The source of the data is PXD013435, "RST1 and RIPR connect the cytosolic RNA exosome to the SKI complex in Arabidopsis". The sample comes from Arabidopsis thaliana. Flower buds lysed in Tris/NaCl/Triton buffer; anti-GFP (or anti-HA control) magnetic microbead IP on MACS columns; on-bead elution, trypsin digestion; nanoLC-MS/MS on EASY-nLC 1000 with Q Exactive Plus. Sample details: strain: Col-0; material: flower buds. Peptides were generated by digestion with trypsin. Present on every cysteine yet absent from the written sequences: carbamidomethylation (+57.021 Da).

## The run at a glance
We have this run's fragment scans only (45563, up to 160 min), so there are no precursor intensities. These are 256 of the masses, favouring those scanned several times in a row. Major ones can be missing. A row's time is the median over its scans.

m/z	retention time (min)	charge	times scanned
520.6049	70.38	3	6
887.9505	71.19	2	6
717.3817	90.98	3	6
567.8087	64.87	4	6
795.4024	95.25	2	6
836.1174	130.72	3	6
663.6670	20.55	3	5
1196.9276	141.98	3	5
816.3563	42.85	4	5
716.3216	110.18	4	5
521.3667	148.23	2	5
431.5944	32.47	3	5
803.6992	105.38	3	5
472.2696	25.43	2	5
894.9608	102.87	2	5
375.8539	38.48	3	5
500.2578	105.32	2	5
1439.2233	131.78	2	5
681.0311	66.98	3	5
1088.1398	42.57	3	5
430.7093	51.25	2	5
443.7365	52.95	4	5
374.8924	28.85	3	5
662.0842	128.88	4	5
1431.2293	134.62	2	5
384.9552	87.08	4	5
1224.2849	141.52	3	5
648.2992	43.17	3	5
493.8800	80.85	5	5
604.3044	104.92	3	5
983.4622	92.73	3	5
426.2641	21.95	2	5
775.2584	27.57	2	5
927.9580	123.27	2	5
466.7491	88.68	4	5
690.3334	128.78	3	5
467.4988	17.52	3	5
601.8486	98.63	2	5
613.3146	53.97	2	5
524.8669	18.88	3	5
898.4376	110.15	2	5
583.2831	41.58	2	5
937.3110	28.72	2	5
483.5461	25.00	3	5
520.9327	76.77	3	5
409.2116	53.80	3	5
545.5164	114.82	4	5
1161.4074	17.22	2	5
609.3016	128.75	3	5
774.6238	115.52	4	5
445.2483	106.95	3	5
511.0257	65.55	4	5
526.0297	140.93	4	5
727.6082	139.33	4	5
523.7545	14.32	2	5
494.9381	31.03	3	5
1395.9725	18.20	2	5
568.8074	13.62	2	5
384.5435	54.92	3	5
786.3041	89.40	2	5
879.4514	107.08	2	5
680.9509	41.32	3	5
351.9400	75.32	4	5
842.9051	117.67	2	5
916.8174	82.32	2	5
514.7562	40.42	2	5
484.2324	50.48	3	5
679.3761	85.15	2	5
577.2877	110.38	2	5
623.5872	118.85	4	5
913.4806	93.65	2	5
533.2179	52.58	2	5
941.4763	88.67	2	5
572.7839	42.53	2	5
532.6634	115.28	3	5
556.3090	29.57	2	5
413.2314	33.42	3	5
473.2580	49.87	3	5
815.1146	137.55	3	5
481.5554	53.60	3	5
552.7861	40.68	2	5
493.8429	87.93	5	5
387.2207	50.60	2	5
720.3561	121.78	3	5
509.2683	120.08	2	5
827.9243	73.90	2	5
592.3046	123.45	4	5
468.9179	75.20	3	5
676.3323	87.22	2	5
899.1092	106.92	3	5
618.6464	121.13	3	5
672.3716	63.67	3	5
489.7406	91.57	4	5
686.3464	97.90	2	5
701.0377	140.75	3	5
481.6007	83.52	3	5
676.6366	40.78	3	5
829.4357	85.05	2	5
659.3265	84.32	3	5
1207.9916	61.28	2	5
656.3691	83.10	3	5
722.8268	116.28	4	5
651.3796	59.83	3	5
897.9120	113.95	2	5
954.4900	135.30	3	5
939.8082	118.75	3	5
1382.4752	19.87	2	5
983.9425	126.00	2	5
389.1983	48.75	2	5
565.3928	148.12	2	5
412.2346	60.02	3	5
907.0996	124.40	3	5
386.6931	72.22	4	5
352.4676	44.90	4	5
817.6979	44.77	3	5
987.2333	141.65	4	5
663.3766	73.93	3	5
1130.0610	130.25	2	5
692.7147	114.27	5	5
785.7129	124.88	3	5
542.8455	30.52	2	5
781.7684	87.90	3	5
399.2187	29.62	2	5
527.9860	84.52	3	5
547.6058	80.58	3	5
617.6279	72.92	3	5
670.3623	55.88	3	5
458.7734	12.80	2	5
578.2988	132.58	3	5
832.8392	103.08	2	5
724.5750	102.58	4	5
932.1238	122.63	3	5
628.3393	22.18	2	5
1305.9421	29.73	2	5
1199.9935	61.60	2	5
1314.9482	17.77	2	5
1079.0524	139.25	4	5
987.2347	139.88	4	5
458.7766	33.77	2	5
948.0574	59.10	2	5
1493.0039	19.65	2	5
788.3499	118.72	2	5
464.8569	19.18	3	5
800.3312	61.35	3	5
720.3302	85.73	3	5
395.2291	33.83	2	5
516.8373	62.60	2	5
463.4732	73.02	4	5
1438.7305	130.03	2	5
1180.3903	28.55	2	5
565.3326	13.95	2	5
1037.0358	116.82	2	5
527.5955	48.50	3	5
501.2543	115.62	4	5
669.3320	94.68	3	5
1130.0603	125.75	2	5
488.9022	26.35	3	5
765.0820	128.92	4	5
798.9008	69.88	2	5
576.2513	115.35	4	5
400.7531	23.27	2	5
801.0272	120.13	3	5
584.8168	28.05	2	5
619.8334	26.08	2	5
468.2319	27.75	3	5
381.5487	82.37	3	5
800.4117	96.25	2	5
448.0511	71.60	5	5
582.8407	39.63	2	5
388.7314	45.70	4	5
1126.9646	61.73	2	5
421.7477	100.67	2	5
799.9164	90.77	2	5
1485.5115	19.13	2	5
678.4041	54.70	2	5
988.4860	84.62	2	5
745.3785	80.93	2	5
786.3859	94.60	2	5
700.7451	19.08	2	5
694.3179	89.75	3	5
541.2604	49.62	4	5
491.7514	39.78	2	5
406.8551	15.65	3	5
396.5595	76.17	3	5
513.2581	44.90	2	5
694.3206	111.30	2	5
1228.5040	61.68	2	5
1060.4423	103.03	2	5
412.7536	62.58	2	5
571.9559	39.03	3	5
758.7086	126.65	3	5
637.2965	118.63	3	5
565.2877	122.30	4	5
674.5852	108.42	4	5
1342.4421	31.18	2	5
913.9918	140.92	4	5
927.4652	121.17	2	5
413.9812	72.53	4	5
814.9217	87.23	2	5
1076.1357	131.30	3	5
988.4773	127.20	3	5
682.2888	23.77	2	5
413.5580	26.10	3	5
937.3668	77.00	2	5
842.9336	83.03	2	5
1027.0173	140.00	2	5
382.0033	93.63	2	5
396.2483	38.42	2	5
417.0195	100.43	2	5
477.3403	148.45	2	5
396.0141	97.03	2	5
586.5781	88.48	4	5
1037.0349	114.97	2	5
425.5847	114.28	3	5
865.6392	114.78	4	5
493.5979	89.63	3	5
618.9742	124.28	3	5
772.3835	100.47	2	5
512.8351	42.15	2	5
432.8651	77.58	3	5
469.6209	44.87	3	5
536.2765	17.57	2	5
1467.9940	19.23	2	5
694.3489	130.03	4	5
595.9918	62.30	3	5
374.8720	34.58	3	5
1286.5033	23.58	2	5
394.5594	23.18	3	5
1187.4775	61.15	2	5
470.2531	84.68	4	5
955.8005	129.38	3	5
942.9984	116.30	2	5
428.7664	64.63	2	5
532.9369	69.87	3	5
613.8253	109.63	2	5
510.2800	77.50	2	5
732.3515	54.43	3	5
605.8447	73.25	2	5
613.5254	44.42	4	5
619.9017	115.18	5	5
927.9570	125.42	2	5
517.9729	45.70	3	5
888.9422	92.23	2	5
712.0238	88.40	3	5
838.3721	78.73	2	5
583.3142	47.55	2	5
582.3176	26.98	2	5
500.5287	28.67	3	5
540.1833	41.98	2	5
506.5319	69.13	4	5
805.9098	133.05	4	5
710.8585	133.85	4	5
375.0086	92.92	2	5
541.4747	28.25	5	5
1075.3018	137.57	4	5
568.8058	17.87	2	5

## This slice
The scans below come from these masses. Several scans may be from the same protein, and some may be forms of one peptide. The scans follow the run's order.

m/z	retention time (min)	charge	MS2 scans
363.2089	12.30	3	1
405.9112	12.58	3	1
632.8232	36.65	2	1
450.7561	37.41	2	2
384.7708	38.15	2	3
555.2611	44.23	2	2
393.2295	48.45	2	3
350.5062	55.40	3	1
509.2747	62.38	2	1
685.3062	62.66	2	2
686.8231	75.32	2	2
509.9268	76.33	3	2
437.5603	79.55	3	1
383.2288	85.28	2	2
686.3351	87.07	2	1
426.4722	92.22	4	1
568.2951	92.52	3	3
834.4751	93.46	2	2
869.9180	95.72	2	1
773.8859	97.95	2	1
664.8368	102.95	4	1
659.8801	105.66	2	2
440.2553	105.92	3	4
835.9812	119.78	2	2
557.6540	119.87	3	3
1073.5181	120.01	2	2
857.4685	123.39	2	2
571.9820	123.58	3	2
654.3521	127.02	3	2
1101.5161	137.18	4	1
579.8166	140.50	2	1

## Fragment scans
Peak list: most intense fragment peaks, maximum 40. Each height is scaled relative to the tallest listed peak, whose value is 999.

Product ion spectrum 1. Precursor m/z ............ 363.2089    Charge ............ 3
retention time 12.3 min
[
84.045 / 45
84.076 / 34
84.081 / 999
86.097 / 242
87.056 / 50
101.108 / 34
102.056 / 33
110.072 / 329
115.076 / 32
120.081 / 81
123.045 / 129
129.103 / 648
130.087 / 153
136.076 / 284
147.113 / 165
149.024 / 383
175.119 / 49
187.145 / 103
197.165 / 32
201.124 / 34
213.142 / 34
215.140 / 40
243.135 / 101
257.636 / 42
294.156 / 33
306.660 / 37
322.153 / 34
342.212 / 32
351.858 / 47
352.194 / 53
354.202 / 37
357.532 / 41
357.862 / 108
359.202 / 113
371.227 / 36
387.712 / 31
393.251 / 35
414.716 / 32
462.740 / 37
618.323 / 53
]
Matched peaks: -
Sequences that fit: no confident match

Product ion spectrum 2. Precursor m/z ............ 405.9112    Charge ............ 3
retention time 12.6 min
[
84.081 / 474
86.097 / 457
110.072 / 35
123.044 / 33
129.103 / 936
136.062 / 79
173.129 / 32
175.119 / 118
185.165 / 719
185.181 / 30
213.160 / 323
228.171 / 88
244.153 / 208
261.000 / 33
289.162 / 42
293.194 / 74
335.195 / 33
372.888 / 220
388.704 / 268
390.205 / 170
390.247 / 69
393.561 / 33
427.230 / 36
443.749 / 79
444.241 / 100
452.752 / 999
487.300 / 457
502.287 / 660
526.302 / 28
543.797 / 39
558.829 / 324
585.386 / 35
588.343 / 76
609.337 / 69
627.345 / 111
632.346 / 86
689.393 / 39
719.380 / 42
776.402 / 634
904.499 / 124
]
Matched peaks: y9++ at 452.752 | a2 at 185.165 | y10++ at 502.287 | y8 at 776.402 | immonium K-NH3 at 84.081 | immonium L/I at 86.097 | y11++ at 558.829 | b2 at 213.160 | y8++ at 388.704 | y11+++ at 372.888 | y9 at 904.499 | y1 at 175.119 | y9-NH3++ at 444.241 | internal VK at 228.171 | y6 at 632.346 | y9-H2O++ at 443.749 | y7 at 719.380 | y2 at 289.162 | y10+++ at 335.195
Sequences that fit:
#1 VLVKGSGGKTNR - 99%
Protein: BAG family molecular chaperone regulator 8, chloroplastic (BAG1, Q9LIB3)
Further peaks fit a co-eluting peptide: KPNSVTTPSKR [z=3] - y3 at 390.247 | b4 at 427.230 | y4 at 487.300 | b5 at 526.302 | y5 at 588.343 | b6 at 627.345 | y6 at 689.393

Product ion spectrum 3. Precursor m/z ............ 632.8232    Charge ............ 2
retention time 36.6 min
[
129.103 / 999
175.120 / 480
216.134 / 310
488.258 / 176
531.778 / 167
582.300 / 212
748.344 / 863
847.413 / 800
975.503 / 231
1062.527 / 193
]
Matched peaks: y6 at 748.344 | y7 at 847.413 | y1 at 175.120 | internal SK at 216.134 | y8 at 975.503 | y10++ at 582.300 | y9 at 1062.527 | y8++ at 488.258 | y9++ at 531.778
Sequences that fit:
#1 TTSKVDETVER - 85%
#2 none of these - 15%

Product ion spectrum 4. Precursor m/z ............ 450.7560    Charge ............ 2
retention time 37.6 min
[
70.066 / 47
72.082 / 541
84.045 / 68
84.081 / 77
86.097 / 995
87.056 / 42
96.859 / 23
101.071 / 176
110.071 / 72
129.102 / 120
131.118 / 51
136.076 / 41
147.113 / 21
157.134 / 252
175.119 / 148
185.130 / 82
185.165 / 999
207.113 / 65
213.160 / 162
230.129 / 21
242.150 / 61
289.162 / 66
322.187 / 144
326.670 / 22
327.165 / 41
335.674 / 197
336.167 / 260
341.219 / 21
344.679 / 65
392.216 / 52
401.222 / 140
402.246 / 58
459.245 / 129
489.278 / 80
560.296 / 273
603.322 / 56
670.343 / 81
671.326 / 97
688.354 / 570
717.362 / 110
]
Matched peaks: a2 at 185.165 | immonium L/I at 86.097 | y5 at 688.354 | immonium V at 72.082 | y4 at 560.296 | y5-NH3++ at 336.167 | y5-H2O++ at 335.674 | immonium Q at 101.071 | b2 at 213.160 | y1 at 175.119 | y2 at 322.187 | y6++ at 401.222 | y3 at 459.245 | y5-NH3 at 671.326 | y5-H2O at 670.343 | immonium H at 110.071 | immonium Q-NH3 at 84.045 | y5++ at 344.679 | internal IQ at 242.150 | y6-H2O++ at 392.216 | b3 at 341.219
Sequences that fit:
#1 VIQTHFR - 99%
Protein: BAG family molecular chaperone regulator 8, chloroplastic (BAG1, Q9LIB3)

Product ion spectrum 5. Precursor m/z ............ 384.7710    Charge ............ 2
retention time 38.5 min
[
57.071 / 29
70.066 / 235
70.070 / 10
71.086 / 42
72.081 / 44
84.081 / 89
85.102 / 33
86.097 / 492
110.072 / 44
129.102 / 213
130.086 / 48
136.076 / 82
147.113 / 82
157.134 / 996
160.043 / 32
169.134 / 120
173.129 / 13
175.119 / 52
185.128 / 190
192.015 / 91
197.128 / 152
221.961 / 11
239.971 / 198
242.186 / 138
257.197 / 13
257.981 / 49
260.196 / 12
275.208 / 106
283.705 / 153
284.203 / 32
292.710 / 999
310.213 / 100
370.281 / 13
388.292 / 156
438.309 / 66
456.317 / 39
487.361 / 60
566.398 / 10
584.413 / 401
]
Matched peaks: y5++ at 292.710 | a2 at 157.134 | immonium L/I at 86.097 | y5 at 584.413 | immonium P at 70.066 | y1-H2O at 129.102 | b2 at 185.128 | y3 at 388.292 | internal PV at 197.128 | internal LK at 242.186 | internal PV-CO at 169.134 | y2 at 275.208 | internal IPV at 310.213 | immonium K-NH3 at 84.081 | y1 at 147.113 | internal PVLK at 438.309 | y4 at 487.361 | y1-NH3 at 130.086 | immonium V at 72.081 | y2-H2O at 257.197 | y3-H2O at 370.281
Sequences that fit:
#1 AIPVLKK - 90%
Protein: Probable pectin methylesterase CGR2 (CGR2, Q9M2Y6)

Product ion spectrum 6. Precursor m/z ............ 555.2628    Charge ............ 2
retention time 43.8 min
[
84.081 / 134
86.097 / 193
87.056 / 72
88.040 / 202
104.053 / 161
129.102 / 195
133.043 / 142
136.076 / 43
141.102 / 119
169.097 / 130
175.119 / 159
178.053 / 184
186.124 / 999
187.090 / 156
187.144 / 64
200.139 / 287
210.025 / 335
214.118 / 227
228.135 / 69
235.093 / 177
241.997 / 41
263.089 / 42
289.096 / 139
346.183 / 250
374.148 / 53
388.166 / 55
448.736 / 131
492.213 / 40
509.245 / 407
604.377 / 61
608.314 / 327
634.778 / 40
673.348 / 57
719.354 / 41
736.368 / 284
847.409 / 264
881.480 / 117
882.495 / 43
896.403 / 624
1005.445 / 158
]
Matched peaks: a2 at 186.124 | y7 at 896.403 | y4 at 509.245 | y5 at 608.314 | internal QV-CO at 200.139 | y6 at 736.368 | y3 at 346.183 | b2 at 214.118 | y1 at 175.119 | immonium C(cam) at 133.043 | internal CQ at 289.096 | a1 at 87.056 | internal QV at 228.135 | internal VCQ at 388.166 | b3 at 374.148 | immonium Y at 136.076
Sequences that fit:
#1 NVCQVYGNR - 99%
Protein: BAG family molecular chaperone regulator 8, chloroplastic (BAG1, Q9LIB3)

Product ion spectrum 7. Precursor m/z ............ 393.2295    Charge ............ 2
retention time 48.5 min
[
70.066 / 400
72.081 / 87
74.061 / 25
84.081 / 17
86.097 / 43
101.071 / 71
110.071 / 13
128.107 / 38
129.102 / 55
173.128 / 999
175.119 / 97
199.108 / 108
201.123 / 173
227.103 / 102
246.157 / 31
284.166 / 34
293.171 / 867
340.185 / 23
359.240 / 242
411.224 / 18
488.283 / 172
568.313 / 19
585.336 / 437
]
Matched peaks: a2 at 173.128 | y5++ at 293.171 | y5 at 585.336 | immonium P at 70.066 | y3 at 359.240 | b2 at 201.123 | y4 at 488.283 | internal PE-CO at 199.108 | internal PE at 227.103 | y1 at 175.119 | immonium V at 72.081 | immonium L/I at 86.097 | y5-H2O++ at 284.166 | y2 at 246.157 | a1 at 74.061 | internal PEL at 340.185 | y5-NH3 at 568.313 | internal PELA at 411.224
Sequences that fit:
#1 TVPELAR - 75%
#2 SLPELAR - 25%
Different peptides fit this precursor.
Protein: Probable pectin methylesterase CGR2 (CGR2, Q9M2Y6) (or a close relative), if the peptide is right

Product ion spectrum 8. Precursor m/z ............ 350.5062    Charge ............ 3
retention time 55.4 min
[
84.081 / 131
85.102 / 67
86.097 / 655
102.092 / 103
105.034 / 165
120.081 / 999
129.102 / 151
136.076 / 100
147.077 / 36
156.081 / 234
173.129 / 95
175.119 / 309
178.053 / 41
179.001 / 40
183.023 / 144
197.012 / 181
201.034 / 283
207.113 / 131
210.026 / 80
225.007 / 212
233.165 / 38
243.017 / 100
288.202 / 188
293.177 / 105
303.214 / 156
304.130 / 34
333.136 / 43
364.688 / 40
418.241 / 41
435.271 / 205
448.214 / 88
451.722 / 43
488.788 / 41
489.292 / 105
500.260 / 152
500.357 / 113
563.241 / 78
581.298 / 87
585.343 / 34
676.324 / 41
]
Matched peaks: immonium F at 120.081 | y1 at 175.119 | y2 at 303.214 | immonium K-NH3 at 84.081 | a2 at 207.113 | immonium Y at 136.076 | y4 at 581.298 | y7++ at 451.722 | y3 at 418.241 | y5++ at 364.688 | b3-H2O at 304.130
Sequences that fit:
#1 FSSFYDKR - 99%
Protein: BAG family molecular chaperone regulator 8, chloroplastic (BAG1, Q9LIB3)

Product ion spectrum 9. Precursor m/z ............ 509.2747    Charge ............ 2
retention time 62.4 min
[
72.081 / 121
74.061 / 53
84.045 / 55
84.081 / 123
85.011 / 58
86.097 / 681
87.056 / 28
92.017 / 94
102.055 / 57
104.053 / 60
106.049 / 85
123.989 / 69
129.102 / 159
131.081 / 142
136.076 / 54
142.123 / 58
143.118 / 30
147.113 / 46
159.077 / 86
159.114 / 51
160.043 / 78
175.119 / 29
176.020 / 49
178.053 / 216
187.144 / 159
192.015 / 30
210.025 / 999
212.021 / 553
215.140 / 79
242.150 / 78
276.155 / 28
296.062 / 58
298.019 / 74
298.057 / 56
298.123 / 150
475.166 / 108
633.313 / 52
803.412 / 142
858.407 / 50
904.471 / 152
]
Matched peaks: immonium L/I at 86.097 | y1-H2O at 129.102 | a2 at 187.144 | y8 at 904.471 | y7 at 803.412 | immonium K-NH3 at 84.081 | immonium V at 72.081 | b2 at 215.140 | immonium E at 102.055 | immonium E-H2O at 84.045 | immonium T at 74.061 | y5 at 633.313 | y1 at 147.113 | y2 at 276.155
Sequences that fit:
#1 ITGLEVEEK - 99%
Protein: ATP-dependent zinc metalloprotease FTSH 12, chloroplastic (FTSH12, Q9SAJ3)

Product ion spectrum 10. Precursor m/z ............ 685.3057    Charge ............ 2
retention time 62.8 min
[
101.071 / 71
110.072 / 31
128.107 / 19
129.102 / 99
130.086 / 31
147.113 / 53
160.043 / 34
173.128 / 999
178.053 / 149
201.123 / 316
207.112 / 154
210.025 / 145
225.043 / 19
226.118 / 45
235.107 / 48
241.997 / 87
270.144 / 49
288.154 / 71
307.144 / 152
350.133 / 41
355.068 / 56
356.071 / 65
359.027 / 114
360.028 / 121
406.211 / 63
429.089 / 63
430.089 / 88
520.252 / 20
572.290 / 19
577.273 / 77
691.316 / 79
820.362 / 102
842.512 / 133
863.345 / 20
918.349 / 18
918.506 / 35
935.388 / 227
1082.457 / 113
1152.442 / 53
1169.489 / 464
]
Matched peaks: a2 at 173.128 | y10 at 1169.489 | b2 at 201.123 | y8 at 935.388 | internal SF-CO at 207.112 | y2 at 307.144 | y9 at 1082.457 | y7 at 820.362 | y1-H2O at 129.102 | y6 at 691.316 | y5 at 577.273 | b3 at 288.154 | y3 at 406.211 | y1 at 147.113 | b3-H2O at 270.144 | internal SF at 235.107 | internal SFD at 350.133 | y1-NH3 at 130.086 | y4 at 520.252
Sequences that fit:
#1 TVSFDENGNVCK - 99%
Protein: BAG family molecular chaperone regulator 8, chloroplastic (BAG1, Q9LIB3)

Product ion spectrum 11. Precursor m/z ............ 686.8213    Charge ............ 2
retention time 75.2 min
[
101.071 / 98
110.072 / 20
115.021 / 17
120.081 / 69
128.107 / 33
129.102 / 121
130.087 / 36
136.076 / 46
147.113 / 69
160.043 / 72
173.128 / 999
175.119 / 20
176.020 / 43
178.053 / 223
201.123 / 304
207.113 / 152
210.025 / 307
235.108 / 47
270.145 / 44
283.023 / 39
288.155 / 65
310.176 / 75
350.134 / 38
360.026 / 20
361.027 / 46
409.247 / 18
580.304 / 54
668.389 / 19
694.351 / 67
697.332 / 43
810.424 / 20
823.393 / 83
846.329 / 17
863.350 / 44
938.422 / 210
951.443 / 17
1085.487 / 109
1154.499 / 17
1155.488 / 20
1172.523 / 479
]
Matched peaks: a2 at 173.128 | y10 at 1172.523 | b2 at 201.123 | y8 at 938.422 | internal SF-CO at 207.113 | y1-H2O at 129.102 | y9 at 1085.487 | y7 at 823.393 | y2 at 310.176 | immonium F at 120.081 | y1 at 147.113 | y6 at 694.351 | b3 at 288.155 | y5 at 580.304 | internal SF at 235.108 | immonium Y at 136.076 | b3-H2O at 270.145 | internal SFD at 350.134 | y1-NH3 at 130.087 | y10-NH3 at 1155.488 | y3 at 409.247 | y10-H2O at 1154.499
Sequences that fit:
#1 TVSFDENGNVYK - 99%
Protein: BAG family molecular chaperone regulator 8, chloroplastic (BAG1, Q9LIB3)

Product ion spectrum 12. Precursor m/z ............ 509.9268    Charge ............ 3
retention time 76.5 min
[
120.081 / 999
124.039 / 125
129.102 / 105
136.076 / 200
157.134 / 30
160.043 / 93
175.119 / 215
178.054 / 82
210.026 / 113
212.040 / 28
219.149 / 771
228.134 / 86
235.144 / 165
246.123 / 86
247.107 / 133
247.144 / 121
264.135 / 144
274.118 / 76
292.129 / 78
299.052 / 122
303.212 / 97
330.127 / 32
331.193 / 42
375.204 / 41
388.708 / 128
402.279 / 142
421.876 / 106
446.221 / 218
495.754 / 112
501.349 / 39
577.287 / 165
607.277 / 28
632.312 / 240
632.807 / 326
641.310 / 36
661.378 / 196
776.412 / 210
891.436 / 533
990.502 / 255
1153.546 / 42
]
Matched peaks: immonium F at 120.081 | a2 at 219.149 | y7 at 891.436 | y10-NH3++ at 632.807 | y8 at 990.502 | y10-H2O++ at 632.312 | y7++ at 446.221 | y1 at 175.119 | y6 at 776.412 | immonium Y at 136.076 | y5 at 661.378 | y9++ at 577.287 | internal QY-CO at 264.135 | y3 at 402.279 | y6++ at 388.708 | b2 at 247.144 | y8++ at 495.754 | y2 at 303.212 | internal VQ at 228.134 | internal QY at 292.129 | y5++ at 331.193 | b3 at 375.204 | y4 at 501.349 | y10++ at 641.310 | internal VDD at 330.127
Sequences that fit:
#1 FVQYVDDCVVKR - 99%
Protein: BAG family molecular chaperone regulator 8, chloroplastic (BAG1, Q9LIB3)

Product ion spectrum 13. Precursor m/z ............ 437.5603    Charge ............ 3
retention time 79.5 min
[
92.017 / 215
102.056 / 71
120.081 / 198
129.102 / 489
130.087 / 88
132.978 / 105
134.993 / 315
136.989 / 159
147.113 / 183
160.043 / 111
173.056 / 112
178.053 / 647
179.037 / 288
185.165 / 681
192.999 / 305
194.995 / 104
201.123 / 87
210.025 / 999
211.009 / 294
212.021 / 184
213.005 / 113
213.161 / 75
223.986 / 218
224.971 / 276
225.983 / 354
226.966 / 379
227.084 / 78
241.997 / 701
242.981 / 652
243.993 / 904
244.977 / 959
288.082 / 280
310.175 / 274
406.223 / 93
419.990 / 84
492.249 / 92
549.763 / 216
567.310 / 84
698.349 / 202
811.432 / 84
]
Matched peaks: a2 at 185.165 | y1-H2O at 129.102 | y2 at 310.175 | y9++ at 549.763 | y5 at 698.349 | y1 at 147.113 | y6++ at 406.223 | y8++ at 492.249 | y1-NH3 at 130.087 | y6 at 811.432 | y4 at 567.310 | b2 at 213.161 | immonium E at 102.056
Sequences that fit:
#1 VIDGDLMKEYK - 99%
Protein: MLP-like protein 28 (MLP28, Q9SSK9)

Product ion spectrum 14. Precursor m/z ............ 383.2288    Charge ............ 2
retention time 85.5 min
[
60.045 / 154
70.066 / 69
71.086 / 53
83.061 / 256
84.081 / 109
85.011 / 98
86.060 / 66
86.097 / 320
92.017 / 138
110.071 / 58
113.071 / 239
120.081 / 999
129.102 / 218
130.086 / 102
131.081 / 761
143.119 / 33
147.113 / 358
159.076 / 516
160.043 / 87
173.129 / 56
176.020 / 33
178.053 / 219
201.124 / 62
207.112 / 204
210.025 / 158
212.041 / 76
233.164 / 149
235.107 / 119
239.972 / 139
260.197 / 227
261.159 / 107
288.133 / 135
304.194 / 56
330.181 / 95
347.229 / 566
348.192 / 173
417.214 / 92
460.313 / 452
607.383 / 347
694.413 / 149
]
Matched peaks: immonium F at 120.081 | a2 at 131.081 | y3 at 347.229 | b2 at 159.076 | y4 at 460.313 | y1 at 147.113 | y5 at 607.383 | immonium L/I at 86.097 | y2 at 260.197 | y1-H2O at 129.102 | internal SF-CO at 207.112 | internal SFL at 348.192 | immonium S at 60.045 | internal FL-CO at 233.164 | y6 at 694.413 | b3-H2O at 288.133 | internal SF at 235.107 | immonium K-NH3 at 84.081 | internal FL at 261.159 | y1-NH3 at 130.086 | internal SFL-H2O at 330.181 | internal LS at 201.124 | internal LS-CO at 173.129 | y5++ at 304.194
Sequences that fit:
#1 ASFLSLK - 99%
Protein: BAG family molecular chaperone regulator 8, chloroplastic (BAG1, Q9LIB3)

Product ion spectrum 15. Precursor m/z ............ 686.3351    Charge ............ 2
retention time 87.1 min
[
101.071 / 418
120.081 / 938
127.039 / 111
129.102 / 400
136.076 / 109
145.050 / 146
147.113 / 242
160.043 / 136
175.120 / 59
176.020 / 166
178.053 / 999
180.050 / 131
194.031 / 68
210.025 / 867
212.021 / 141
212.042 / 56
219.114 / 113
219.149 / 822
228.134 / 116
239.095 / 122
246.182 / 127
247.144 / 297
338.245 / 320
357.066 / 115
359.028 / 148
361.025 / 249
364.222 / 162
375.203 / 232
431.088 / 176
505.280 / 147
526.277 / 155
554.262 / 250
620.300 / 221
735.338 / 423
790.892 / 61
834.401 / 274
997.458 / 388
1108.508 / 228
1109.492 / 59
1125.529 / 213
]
Against scan 12, the neutral mass is about 156.10 Da lighter. The peaks in common include scan 12's b2 and b3. Moved by the same mass: scan 12's y2 to 147.113 (y1 here), y3 to 246.182 (y2 here), y5 to 505.280 (y4 here), y6 to 620.300 (y5 here), y7 to 735.338 (y6 here).
Matched peaks: immonium F at 120.081 | a2 at 219.149 | y6 at 735.338 | immonium Q at 101.071 | y1-H2O at 129.102 | y8 at 997.458 | b2 at 247.144 | y7 at 834.401 | y9-H2O++ at 554.262 | y1 at 147.113 | b3 at 375.203 | y9-NH3 at 1108.508 | y5 at 620.300 | y9 at 1125.529 | y4 at 505.280 | y2 at 246.182 | internal VQ at 228.134 | immonium Y at 136.076
Sequences that fit:
#1 FVQYVDDCVVK - 99%
Protein: BAG family molecular chaperone regulator 8, chloroplastic (BAG1, Q9LIB3)

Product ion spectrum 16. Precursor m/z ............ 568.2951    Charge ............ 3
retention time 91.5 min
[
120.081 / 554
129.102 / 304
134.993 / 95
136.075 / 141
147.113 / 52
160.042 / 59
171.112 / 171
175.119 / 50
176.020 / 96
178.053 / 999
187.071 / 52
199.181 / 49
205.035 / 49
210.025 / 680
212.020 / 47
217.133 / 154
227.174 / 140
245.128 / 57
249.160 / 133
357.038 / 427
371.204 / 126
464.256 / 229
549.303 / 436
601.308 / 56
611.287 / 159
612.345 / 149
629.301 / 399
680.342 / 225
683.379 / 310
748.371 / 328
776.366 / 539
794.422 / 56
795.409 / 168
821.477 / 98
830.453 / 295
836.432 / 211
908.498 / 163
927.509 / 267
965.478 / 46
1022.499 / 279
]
Matched peaks: b2-NH3++ at 120.081 | b8 at 776.366 | b7 at 629.301 | a8 at 748.371 | y7 at 683.379 | y1-H2O at 129.102 | y8 at 830.453 | y9 at 927.509 | y9++ at 464.256 | b7-H2O at 611.287 | y6 at 612.345 | y3 at 371.204 | y12-NH3++ at 601.308 | y1 at 147.113
Sequences that fit:
#1 RVGDGGSFPFAGALHSK - 90%
Protein: Probable pectin methylesterase CGR2 (CGR2, Q9M2Y6)

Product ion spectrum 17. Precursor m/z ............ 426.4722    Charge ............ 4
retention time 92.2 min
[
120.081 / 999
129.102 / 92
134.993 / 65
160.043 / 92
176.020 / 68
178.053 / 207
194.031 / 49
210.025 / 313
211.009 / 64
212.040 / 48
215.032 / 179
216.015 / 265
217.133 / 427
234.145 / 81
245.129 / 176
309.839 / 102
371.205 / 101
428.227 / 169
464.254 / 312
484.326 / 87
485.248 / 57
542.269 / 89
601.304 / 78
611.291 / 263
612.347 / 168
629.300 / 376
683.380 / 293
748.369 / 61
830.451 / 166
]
The same neutral mass as scan 16, in a different charge state. Recurring here: that scan's b7, y3, y6, y7, y8 and y9++.
Matched peaks: b2-NH3++ at 120.081 | internal FP-CO at 217.133 | b7 at 629.300 | y9++ at 464.254 | y7 at 683.380 | b7-H2O at 611.291 | internal FP at 245.129 | b4 at 428.227 | y6 at 612.347 | y8 at 830.451 | y9+++ at 309.839 | y3 at 371.205 | y1-H2O at 129.102 | b6 at 542.269 | y2 at 234.145 | y12-NH3++ at 601.304 | b5 at 485.248
Sequences that fit:
#1 RVGDGGSFPFAGALHSK - 99%
Protein: Probable pectin methylesterase CGR2 (CGR2, Q9M2Y6)

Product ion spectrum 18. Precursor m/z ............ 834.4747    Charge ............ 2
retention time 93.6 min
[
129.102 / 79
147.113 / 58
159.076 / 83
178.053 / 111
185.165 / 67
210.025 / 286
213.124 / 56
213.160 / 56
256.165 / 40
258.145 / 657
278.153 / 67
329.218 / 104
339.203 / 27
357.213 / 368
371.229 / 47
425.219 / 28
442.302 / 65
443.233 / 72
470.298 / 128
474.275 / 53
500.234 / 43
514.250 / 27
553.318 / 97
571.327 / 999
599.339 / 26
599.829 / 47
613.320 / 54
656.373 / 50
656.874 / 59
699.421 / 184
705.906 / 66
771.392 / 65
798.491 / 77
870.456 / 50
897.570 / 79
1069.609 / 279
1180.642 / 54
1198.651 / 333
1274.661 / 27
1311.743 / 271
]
Matched peaks: y5 at 571.327 | b3 at 258.145 | b4 at 357.213 | y11 at 1198.651 | y10 at 1069.609 | y12 at 1311.743 | y6 at 699.421 | b5 at 470.298 | a4 at 329.218 | b2 at 159.076 | y1-H2O at 129.102 | y7 at 798.491 | internal VI-CO at 185.165 | y2 at 278.153 | y13++ at 705.906 | b8 at 771.392 | a5 at 442.302 | y1 at 147.113 | internal VI at 213.160 | y11-H2O at 1180.642 | y4 at 474.275 | b9 at 870.456 | y11++ at 599.829 | internal GVV at 256.165 | internal PPVM at 425.219 | b4-H2O at 339.203 | b6 at 599.339
Sequences that fit:
#1 TGVVIEGDVVKPPVMK - 99%
Protein: BAG family molecular chaperone regulator 8, chloroplastic (BAG1, Q9LIB3)

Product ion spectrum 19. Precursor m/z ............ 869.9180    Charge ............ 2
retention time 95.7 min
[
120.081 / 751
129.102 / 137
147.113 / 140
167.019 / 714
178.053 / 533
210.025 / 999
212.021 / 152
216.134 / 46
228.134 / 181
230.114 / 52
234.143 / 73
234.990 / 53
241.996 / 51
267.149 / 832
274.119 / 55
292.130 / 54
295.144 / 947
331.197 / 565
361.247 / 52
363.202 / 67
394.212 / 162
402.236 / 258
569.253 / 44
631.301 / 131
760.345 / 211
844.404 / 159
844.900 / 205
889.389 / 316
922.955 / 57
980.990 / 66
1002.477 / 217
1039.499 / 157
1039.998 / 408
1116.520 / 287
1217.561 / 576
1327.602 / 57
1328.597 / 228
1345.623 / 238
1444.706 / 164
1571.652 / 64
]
Matched peaks: b2 at 295.144 | a2 at 267.149 | immonium F at 120.081 | y11 at 1217.561 | y3 at 331.197 | y8 at 889.389 | y10 at 1116.520 | y4 at 402.236 | y12 at 1345.623 | y12-NH3 at 1328.597 | y9 at 1002.477 | y7 at 760.345 | internal VQ at 228.134 | y13 at 1444.706 | b3 at 394.212 | y1 at 147.113 | y1-H2O at 129.102 | y6 at 631.301 | y2 at 234.143 | y12-H2O at 1327.602 | internal QT at 230.114 | y2-H2O at 216.134
Sequences that fit:
#1 FFVQTNLEENDAPSK - 99%
Protein: Probable pectin methylesterase CGR2 (CGR2, Q9M2Y6)

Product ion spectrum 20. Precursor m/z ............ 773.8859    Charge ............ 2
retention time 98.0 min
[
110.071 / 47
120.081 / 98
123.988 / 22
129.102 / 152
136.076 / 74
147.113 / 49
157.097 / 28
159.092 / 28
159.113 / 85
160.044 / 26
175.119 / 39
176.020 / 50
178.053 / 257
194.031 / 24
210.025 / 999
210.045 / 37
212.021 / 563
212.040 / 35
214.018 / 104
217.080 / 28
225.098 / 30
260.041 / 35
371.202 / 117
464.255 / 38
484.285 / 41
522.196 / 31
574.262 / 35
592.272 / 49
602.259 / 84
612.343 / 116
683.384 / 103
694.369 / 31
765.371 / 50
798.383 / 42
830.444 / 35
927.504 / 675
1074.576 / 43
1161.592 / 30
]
Relative to scan 17, this peptide measures about 156.10 Da lighter. Recurring here: that scan's y3, y6, y7, y8 and y9++.
Matched peaks: y9 at 927.504 | a2 at 129.102 | y3 at 371.202 | y6 at 612.343 | y7 at 683.384 | immonium F at 120.081 | b7-H2O at 602.259 | precursor-NH3++ at 765.371 | y1 at 147.113 | immonium H at 110.071 | y10 at 1074.576 | y4 at 484.285 | y9++ at 464.255 | y8 at 830.444 | y11 at 1161.592 | b2 at 157.097
Sequences that fit:
#1 VGDGGSFPFAGALHSK - 99%
Protein: Probable pectin methylesterase CGR2 (CGR2, Q9M2Y6)

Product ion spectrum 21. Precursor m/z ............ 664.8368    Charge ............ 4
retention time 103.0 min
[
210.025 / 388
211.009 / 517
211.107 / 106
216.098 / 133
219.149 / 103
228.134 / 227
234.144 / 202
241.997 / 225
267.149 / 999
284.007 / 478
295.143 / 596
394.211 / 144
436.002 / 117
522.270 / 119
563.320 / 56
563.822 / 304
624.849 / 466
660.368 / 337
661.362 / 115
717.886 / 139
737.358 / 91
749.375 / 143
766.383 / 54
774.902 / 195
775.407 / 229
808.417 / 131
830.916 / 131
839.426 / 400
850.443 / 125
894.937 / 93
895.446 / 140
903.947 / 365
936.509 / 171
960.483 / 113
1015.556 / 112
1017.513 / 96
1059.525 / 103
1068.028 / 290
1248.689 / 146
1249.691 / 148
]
Relative to scan 19, the neutral mass is about 917.50 Da heavier. Shared peaks include that scan's b2, b3 and y2. Shifted by that mass: scan 19's y3 to 1248.689 (y11 here).
Matched peaks: a2 at 267.149 | b2 at 295.143 | y11++ at 624.849 | y15++ at 839.426 | y16++ at 903.947 | y12++ at 660.368 | y19++ at 1068.028 | y14++ isotope at 775.407 | internal VQ at 228.134 | y2 at 234.144 | y14++ at 774.902 | y8 at 936.509 | y11 isotope at 1249.691 | y11 at 1248.689 | b3 at 394.211 | y16-H2O++ isotope at 895.446 | y13++ at 717.886 | internal TN at 216.098 | y15-NH3++ at 830.916 | y7 at 808.417 | b7 at 850.443 | b4 at 522.270 | y17++ at 960.483 | y19-NH3++ at 1059.525 | y18++ at 1017.513 | y16-H2O++ at 894.937 | b6 at 737.358 | y14-NH3++ at 766.383
Sequences that fit:
#1 FFVQTNLEENDAPSKKFEQAVSK - 99%
Protein: Probable pectin methylesterase CGR2 (CGR2, Q9M2Y6)

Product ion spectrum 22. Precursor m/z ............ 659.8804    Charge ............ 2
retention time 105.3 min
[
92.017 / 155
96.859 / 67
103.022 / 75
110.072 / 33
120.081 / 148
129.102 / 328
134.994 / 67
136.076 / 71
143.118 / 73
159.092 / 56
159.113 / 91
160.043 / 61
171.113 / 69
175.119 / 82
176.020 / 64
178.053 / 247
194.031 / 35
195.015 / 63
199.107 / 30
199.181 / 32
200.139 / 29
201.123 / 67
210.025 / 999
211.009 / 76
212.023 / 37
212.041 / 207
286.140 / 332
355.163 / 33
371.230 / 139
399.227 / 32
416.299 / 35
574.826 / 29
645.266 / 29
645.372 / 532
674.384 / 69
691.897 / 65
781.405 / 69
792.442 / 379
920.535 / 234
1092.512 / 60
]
Matched peaks: y5 at 645.372 | y6 at 792.442 | b3 at 286.140 | y7 at 920.535 | immonium F at 120.081 | a4 at 371.230 | y1 at 175.119 | a2 at 143.118 | immonium Y at 136.076 | b6 at 674.384 | b2 at 171.113 | b4 at 399.227 | y9++ at 574.826
Sequences that fit:
#1 VADIKFPLPYR - 99%
Protein: Probable pectin methylesterase CGR2 (CGR2, Q9M2Y6) (or a close relative)

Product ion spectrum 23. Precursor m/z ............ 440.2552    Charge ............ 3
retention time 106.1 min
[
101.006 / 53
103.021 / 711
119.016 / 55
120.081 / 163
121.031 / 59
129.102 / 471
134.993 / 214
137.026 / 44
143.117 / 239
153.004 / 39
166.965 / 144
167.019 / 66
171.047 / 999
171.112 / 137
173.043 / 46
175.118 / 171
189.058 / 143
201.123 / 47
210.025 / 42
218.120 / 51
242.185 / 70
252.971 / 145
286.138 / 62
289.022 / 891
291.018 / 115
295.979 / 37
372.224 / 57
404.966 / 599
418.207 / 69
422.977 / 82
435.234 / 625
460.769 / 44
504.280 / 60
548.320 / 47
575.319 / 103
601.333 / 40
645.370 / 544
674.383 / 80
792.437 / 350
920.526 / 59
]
Same neutral mass as scan 22, in a different charge state. Recurring here: scan 22's b2, b3, b6, y1, y5, y6 and y7.
Matched peaks: y3 at 435.234 | y5 at 645.370 | y6 at 792.437 | a2 at 143.117 | y1 at 175.118 | immonium F at 120.081 | b2 at 171.112 | b6 at 674.383 | y3-NH3 at 418.207 | b3 at 286.138 | internal DIKF at 504.280 | y7 at 920.526 | y3++ at 218.120 | y4 at 548.320 | y7++ at 460.769 | y10-H2O++ at 601.333
Sequences that fit:
#1 VADIKFPLPYR - 99%
Protein: Probable pectin methylesterase CGR2 (CGR2, Q9M2Y6) (or a close relative)

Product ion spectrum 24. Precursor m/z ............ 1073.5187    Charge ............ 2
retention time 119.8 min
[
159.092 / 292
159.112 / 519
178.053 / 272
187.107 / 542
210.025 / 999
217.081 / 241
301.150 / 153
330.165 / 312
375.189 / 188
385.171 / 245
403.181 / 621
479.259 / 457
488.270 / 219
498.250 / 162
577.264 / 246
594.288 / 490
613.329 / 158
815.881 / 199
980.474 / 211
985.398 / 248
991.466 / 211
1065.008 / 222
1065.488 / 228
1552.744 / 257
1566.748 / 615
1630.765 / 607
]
Matched peaks: b4 at 403.181 | y13 at 1630.765 | b2 at 187.107 | a2 at 159.112 | y5 at 594.288 | internal SEL at 330.165 | immonium W at 159.092 | b13 at 1552.744 | y5-NH3 at 577.264 | b4-H2O at 385.171 | internal SE at 217.081 | precursor-NH3++ at 1065.008 | y16++ at 980.474 | y13++ at 815.881 | a4 at 375.189 | b5-H2O at 498.250
Sequences that fit:
#1 SVSELPIM[Oxidation]HQDWLNGKEF - 75%
#2 SVSELPIMHQDW[Oxidation]LNGKEF - 10%
#3 SVSELPIMH[Oxidation]QDWLNGKEF - 5%
#4 none of these - 10%
The peaks do not settle the modification site.

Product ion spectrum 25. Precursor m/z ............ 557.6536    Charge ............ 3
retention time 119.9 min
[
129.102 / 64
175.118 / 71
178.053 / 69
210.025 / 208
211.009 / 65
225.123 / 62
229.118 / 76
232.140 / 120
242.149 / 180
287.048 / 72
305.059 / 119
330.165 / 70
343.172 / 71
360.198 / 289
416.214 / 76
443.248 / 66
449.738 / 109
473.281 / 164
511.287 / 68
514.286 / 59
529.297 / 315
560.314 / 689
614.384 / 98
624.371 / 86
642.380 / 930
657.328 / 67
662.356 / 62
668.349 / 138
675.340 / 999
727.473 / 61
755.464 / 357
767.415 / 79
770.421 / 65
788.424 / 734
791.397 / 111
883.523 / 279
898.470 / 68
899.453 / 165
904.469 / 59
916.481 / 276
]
Matched peaks: y6 at 675.340 | b6 at 642.380 | y7 at 788.424 | y5 at 560.314 | b7 at 755.464 | b5 at 529.297 | y3 at 360.198 | b8 at 883.523 | y8 at 916.481 | internal LQ at 242.149 | y8-NH3 at 899.453 | y4 at 473.281 | y2 at 232.140 | y8-H2O++ at 449.738 | a6 at 614.384 | b6-H2O at 624.371 | internal DL at 229.118 | b4 at 416.214 | y1 at 175.118 | y3-NH3 at 343.172 | internal TDL at 330.165 | b5-H2O at 511.287 | y8-H2O at 898.470 | y6-H2O at 657.328 | internal TDLL at 443.248 | a7 at 727.473
Sequences that fit:
#1 KATDLLLQLDSIQGR - 99%
Protein: BAG family molecular chaperone regulator 8, chloroplastic (BAG1, Q9LIB3)
Further peaks fit a co-eluting peptide: HVVFGQVIEGMEVVK [z=3] - y6 at 662.356 | b6 at 668.349 | b7 at 767.415 | y7 at 791.397

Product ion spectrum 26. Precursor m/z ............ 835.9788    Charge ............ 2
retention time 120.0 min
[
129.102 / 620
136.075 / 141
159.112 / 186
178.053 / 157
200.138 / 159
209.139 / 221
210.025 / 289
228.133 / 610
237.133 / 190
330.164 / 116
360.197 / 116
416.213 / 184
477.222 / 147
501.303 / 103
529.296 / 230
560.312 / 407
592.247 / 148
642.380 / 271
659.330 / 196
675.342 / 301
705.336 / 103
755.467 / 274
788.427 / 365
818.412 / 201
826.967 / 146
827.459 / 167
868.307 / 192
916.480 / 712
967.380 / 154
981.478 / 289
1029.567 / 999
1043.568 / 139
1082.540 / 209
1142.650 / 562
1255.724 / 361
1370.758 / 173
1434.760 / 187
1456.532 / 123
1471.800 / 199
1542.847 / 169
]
Same neutral mass as scan 25, in a different charge state and at about the same time. The peaks in common include scan 25's b5, b6, b7, y3, y5, y6, y7 and y8.
Matched peaks: y9 at 1029.567 | y8 at 916.480 | y10 at 1142.650 | y5 at 560.312 | y7 at 788.427 | y11 at 1255.724 | y6 at 675.342 | b7 at 755.467 | b6 at 642.380 | b5 at 529.296 | y13 at 1471.800 | b4 at 416.213 | y12 at 1370.758 | y14 at 1542.847 | precursor-NH3++ at 827.459 | b2 at 200.138 | precursor-H2O++ at 826.967 | y3 at 360.197 | internal TDL at 330.164 | a5 at 501.303
Sequences that fit:
#1 KATDLLLQLDSIQGR - 99%
Protein: BAG family molecular chaperone regulator 8, chloroplastic (BAG1, Q9LIB3)
Further peaks fit a co-eluting peptide: LNIPKDLASEEANKYLIDACAR [z=3] - b2 at 228.133 | y4 at 477.222 | y5 at 592.247 | y6 at 705.336 | y7 at 818.412 | y8 at 981.478

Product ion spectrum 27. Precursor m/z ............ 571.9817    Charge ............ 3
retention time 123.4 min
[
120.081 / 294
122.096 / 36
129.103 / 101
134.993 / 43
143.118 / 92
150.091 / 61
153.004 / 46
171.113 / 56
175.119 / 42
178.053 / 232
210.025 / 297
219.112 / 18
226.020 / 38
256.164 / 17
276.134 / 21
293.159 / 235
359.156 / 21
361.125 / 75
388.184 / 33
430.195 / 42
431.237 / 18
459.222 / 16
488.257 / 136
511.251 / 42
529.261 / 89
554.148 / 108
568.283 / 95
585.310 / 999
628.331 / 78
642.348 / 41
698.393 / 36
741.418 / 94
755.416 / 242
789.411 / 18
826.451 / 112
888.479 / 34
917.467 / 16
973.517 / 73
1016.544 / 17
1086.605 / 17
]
Matched peaks: y5 at 585.310 | immonium F at 120.081 | y7 at 755.416 | y5++ at 293.159 | y4 at 488.257 | y8 at 826.451 | y5-NH3 at 568.283 | b8 at 741.418 | a2 at 143.118 | b6 at 529.261 | b7 at 628.331 | y9 at 973.517 | b2 at 171.113 | y1 at 175.119 | b5 at 430.195 | b6-H2O at 511.251 | y6 at 698.393 | b9 at 888.479 | internal FAG at 276.134 | internal SDGV at 359.156 | y3 at 431.237 | internal FA at 219.112 | y10 at 1086.605 | b11 at 1016.544 | internal GVV at 256.164
Sequences that fit:
#1 VASDGVVLFAGLPGQQR - 99%
Protein: Probable pectin methylesterase CGR2 (CGR2, Q9M2Y6)

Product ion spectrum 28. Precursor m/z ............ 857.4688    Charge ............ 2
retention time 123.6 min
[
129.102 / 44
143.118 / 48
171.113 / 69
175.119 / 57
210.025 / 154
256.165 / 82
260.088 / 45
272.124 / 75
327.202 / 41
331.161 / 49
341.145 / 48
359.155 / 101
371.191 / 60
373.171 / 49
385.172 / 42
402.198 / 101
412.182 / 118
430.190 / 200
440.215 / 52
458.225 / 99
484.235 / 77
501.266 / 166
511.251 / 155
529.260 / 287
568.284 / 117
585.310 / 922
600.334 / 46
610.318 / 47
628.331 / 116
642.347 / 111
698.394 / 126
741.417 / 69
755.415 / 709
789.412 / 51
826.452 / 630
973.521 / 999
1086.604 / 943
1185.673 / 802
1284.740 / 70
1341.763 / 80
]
The same neutral mass as scan 27, at another charge and at about the same time. Recurring here: that scan's b8, y1, y5, y6, y7, y8, y9 and y10.
Matched peaks: y9 at 973.521 | y10 at 1086.604 | y5 at 585.310 | y11 at 1185.673 | y7 at 755.415 | y8 at 826.452 | b6 at 529.260 | b5 at 430.190 | a6 at 501.266 | b6-H2O at 511.251 | y6 at 698.394 | b5-H2O at 412.182 | y5-NH3 at 568.284 | b7 at 628.331 | internal SDGV at 359.155 | a5 at 402.198 | internal GVV at 256.165 | y13 at 1341.763 | internal DGV at 272.124 | y12 at 1284.740 | b2 at 171.113 | b8 at 741.417 | internal DGVV at 371.191 | y1 at 175.119 | b4 at 373.171 | a2 at 143.118 | b7-H2O at 610.318 | a7 at 600.334 | internal SDG at 260.088
Sequences that fit:
#1 VASDGVVLFAGLPGQQR - 99%
Protein: Probable pectin methylesterase CGR2 (CGR2, Q9M2Y6)

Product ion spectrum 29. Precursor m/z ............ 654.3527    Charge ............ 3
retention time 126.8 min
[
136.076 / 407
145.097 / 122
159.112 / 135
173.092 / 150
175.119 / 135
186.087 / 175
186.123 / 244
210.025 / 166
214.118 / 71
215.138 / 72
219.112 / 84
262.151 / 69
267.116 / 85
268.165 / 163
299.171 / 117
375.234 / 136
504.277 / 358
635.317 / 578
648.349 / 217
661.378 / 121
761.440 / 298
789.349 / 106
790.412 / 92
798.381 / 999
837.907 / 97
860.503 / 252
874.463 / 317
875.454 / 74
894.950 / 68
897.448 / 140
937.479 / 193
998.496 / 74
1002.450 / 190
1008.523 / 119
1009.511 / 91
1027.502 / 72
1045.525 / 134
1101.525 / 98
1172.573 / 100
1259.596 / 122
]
Matched peaks: immonium Y at 136.076 | y14++ at 874.463 | y6 at 761.440 | y7 at 860.503 | a2 at 186.123 | y5 at 648.349 | b8 at 1002.450 | y1 at 175.119 | internal PREYDQ at 789.349 | b9 at 1101.525 | b2 at 214.118
Sequences that fit:
#1 NVPREYDQVVLSCLLR - 90%
Protein: BAG family molecular chaperone regulator 8, chloroplastic (BAG1, Q9LIB3)

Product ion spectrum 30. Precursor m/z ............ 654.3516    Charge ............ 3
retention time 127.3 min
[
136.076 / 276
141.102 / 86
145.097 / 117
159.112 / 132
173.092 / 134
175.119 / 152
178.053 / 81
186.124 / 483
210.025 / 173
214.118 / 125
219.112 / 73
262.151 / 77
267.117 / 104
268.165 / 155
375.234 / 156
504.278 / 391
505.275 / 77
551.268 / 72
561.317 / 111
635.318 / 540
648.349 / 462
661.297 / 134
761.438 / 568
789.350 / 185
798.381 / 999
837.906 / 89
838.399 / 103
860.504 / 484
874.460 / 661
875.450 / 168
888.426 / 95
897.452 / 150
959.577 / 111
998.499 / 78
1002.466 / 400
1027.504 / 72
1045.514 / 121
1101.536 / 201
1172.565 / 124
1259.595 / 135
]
Same precursor as scan 29. The peaks in common include scan 29's b2, b8, b9, y1, y5, y6, y7 and y14++.
Matched peaks: y14++ at 874.460 | y6 at 761.438 | y7 at 860.504 | a2 at 186.124 | y5 at 648.349 | b8 at 1002.466 | immonium Y at 136.076 | b9 at 1101.536 | internal PREYDQ at 789.350 | y1 at 175.119 | internal PREYD at 661.297 | b2 at 214.118 | y4 at 561.317 | y8 at 959.577 | b9++ at 551.268
Sequences that fit:
#1 NVPREYDQVVLSCLLR - 90%
Protein: BAG family molecular chaperone regulator 8, chloroplastic (BAG1, Q9LIB3)

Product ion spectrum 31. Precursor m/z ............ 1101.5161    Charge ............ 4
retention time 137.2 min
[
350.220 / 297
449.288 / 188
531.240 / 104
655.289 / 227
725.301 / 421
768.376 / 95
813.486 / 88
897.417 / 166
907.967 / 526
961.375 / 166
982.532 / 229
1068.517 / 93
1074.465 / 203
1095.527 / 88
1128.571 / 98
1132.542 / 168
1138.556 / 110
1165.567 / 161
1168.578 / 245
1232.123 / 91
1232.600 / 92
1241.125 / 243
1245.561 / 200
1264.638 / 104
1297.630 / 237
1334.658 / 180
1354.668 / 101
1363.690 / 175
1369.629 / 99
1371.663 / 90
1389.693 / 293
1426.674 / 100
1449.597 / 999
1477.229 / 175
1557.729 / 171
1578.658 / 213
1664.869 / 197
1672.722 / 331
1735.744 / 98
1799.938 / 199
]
Matched peaks: y12 at 1449.597 | y12++ at 725.301 | b3 at 350.220 | b23++ at 1241.125 | y13 at 1578.658 | y9 at 1074.465 | b16 at 1664.869 | b4 at 449.288 | b21-NH3++ at 1132.542 | y8 at 961.375 | b11 at 1165.567 | b12 at 1264.638 | y4 at 531.240 | b23-NH3++ at 1232.600 | b23-H2O++ at 1232.123
Sequences that fit:
#1 VLHVGPDTCSVVSSLLKEEETEAWGVEPYDIEDADSHCK via the M+2 peak - 90%
Protein: Probable pectin methylesterase CGR2 (CGR2, Q9M2Y6)

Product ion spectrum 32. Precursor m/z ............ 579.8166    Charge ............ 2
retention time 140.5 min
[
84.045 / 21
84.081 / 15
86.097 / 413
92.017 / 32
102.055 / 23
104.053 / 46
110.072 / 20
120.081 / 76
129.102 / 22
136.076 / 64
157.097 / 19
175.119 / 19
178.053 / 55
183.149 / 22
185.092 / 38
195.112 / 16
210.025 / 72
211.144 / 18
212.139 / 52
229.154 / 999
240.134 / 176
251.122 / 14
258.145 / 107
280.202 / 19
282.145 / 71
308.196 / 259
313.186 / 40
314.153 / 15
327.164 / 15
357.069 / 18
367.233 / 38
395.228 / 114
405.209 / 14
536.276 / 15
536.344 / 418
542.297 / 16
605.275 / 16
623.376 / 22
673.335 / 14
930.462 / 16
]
Matched peaks: y2 at 229.154 | y5 at 536.344 | immonium L/I at 86.097 | internal PPL at 308.196 | b3-H2O at 240.134 | internal SPPL at 395.228 | b3 at 258.145 | immonium F at 120.081 | internal SPP at 282.145 | immonium M at 104.053 | internal SP at 185.092 | y6 at 623.376 | internal SP-CO at 157.097 | y2-H2O at 211.144 | b6-H2O at 605.275 | internal PP at 195.112
Sequences that fit:
#1 GSLMFSPPLPL - 85%
#2 none of these - 15%
Protein: BAG family molecular chaperone regulator 8, chloroplastic (BAG1, Q9LIB3)

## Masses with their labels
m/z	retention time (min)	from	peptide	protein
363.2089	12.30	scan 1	unknown	-
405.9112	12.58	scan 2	VLVKGSGGKTNR	BAG1
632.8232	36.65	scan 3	TTSKVDETVER	-
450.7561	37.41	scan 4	VIQTHFR	BAG1
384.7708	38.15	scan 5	AIPVLKK	CGR2
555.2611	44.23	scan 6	NVCQVYGNR	BAG1
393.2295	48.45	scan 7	TVPELAR (uncertain)	CGR2 (or a close relative), if the peptide is right
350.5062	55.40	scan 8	FSSFYDKR	BAG1
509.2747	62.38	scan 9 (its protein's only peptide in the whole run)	ITGLEVEEK	FTSH12 (rests on one peptide)
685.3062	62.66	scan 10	TVSFDENGNVCK	BAG1
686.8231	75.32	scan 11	TVSFDENGNVYK	BAG1
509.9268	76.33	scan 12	FVQYVDDCVVKR	BAG1
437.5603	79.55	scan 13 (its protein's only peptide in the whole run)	VIDGDLMKEYK	MLP28 (rests on one peptide)
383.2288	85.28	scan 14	ASFLSLK	BAG1
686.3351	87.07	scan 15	FVQYVDDCVVK	BAG1
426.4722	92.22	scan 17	RVGDGGSFPFAGALHSK	CGR2
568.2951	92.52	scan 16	RVGDGGSFPFAGALHSK	CGR2
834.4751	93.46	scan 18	TGVVIEGDVVKPPVMK	BAG1
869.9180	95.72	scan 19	FFVQTNLEENDAPSK	CGR2
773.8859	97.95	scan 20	VGDGGSFPFAGALHSK	CGR2
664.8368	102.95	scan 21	FFVQTNLEENDAPSKKFEQAVSK	CGR2
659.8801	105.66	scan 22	VADIKFPLPYR	CGR2 (or a close relative)
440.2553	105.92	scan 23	VADIKFPLPYR	CGR2 (or a close relative)
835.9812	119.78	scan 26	KATDLLLQLDSIQGR	BAG1
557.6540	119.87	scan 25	KATDLLLQLDSIQGR	BAG1
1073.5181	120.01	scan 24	SVSELPIM[Oxidation]HQDWLNGKEF (site uncertain)	-
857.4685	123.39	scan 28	VASDGVVLFAGLPGQQR	CGR2
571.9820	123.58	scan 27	VASDGVVLFAGLPGQQR	CGR2
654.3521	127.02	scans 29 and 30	NVPREYDQVVLSCLLR	BAG1
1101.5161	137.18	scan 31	VLHVGPDTCSVVSSLLKEEETEAWGVEPYDIEDADSHCK via the M+2 peak	CGR2
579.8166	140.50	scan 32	GSLMFSPPLPL	BAG1

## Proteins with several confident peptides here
- Scans 2, 4, 6, 8, 10, 11, 12, 14, 15, 18, 25, 26, 29, 30 and 32: 13 peptides of BAG family molecular chaperone regulator 8, chloroplastic (BAG1, Q9LIB3). These scans cover residues 89-104, 116-123, 137-143, 164-170, 187-201, 220-231, 289-304, 313-321, 373-384, 427-438, 442-453 and 537-547 of its 551 residues.
- Scans 5, 16, 17, 19, 20, 21, 22, 23, 27, 28 and 31: 8 peptides of Probable pectin methylesterase CGR2 (CGR2, Q9M2Y6). These scans cover residues 11-27, 79-85, 94-132, 142-152, 183-199 and 223-245 of its 261 residues. 1 of the peptides could also come from a close relative. Scan 7 may belong here too.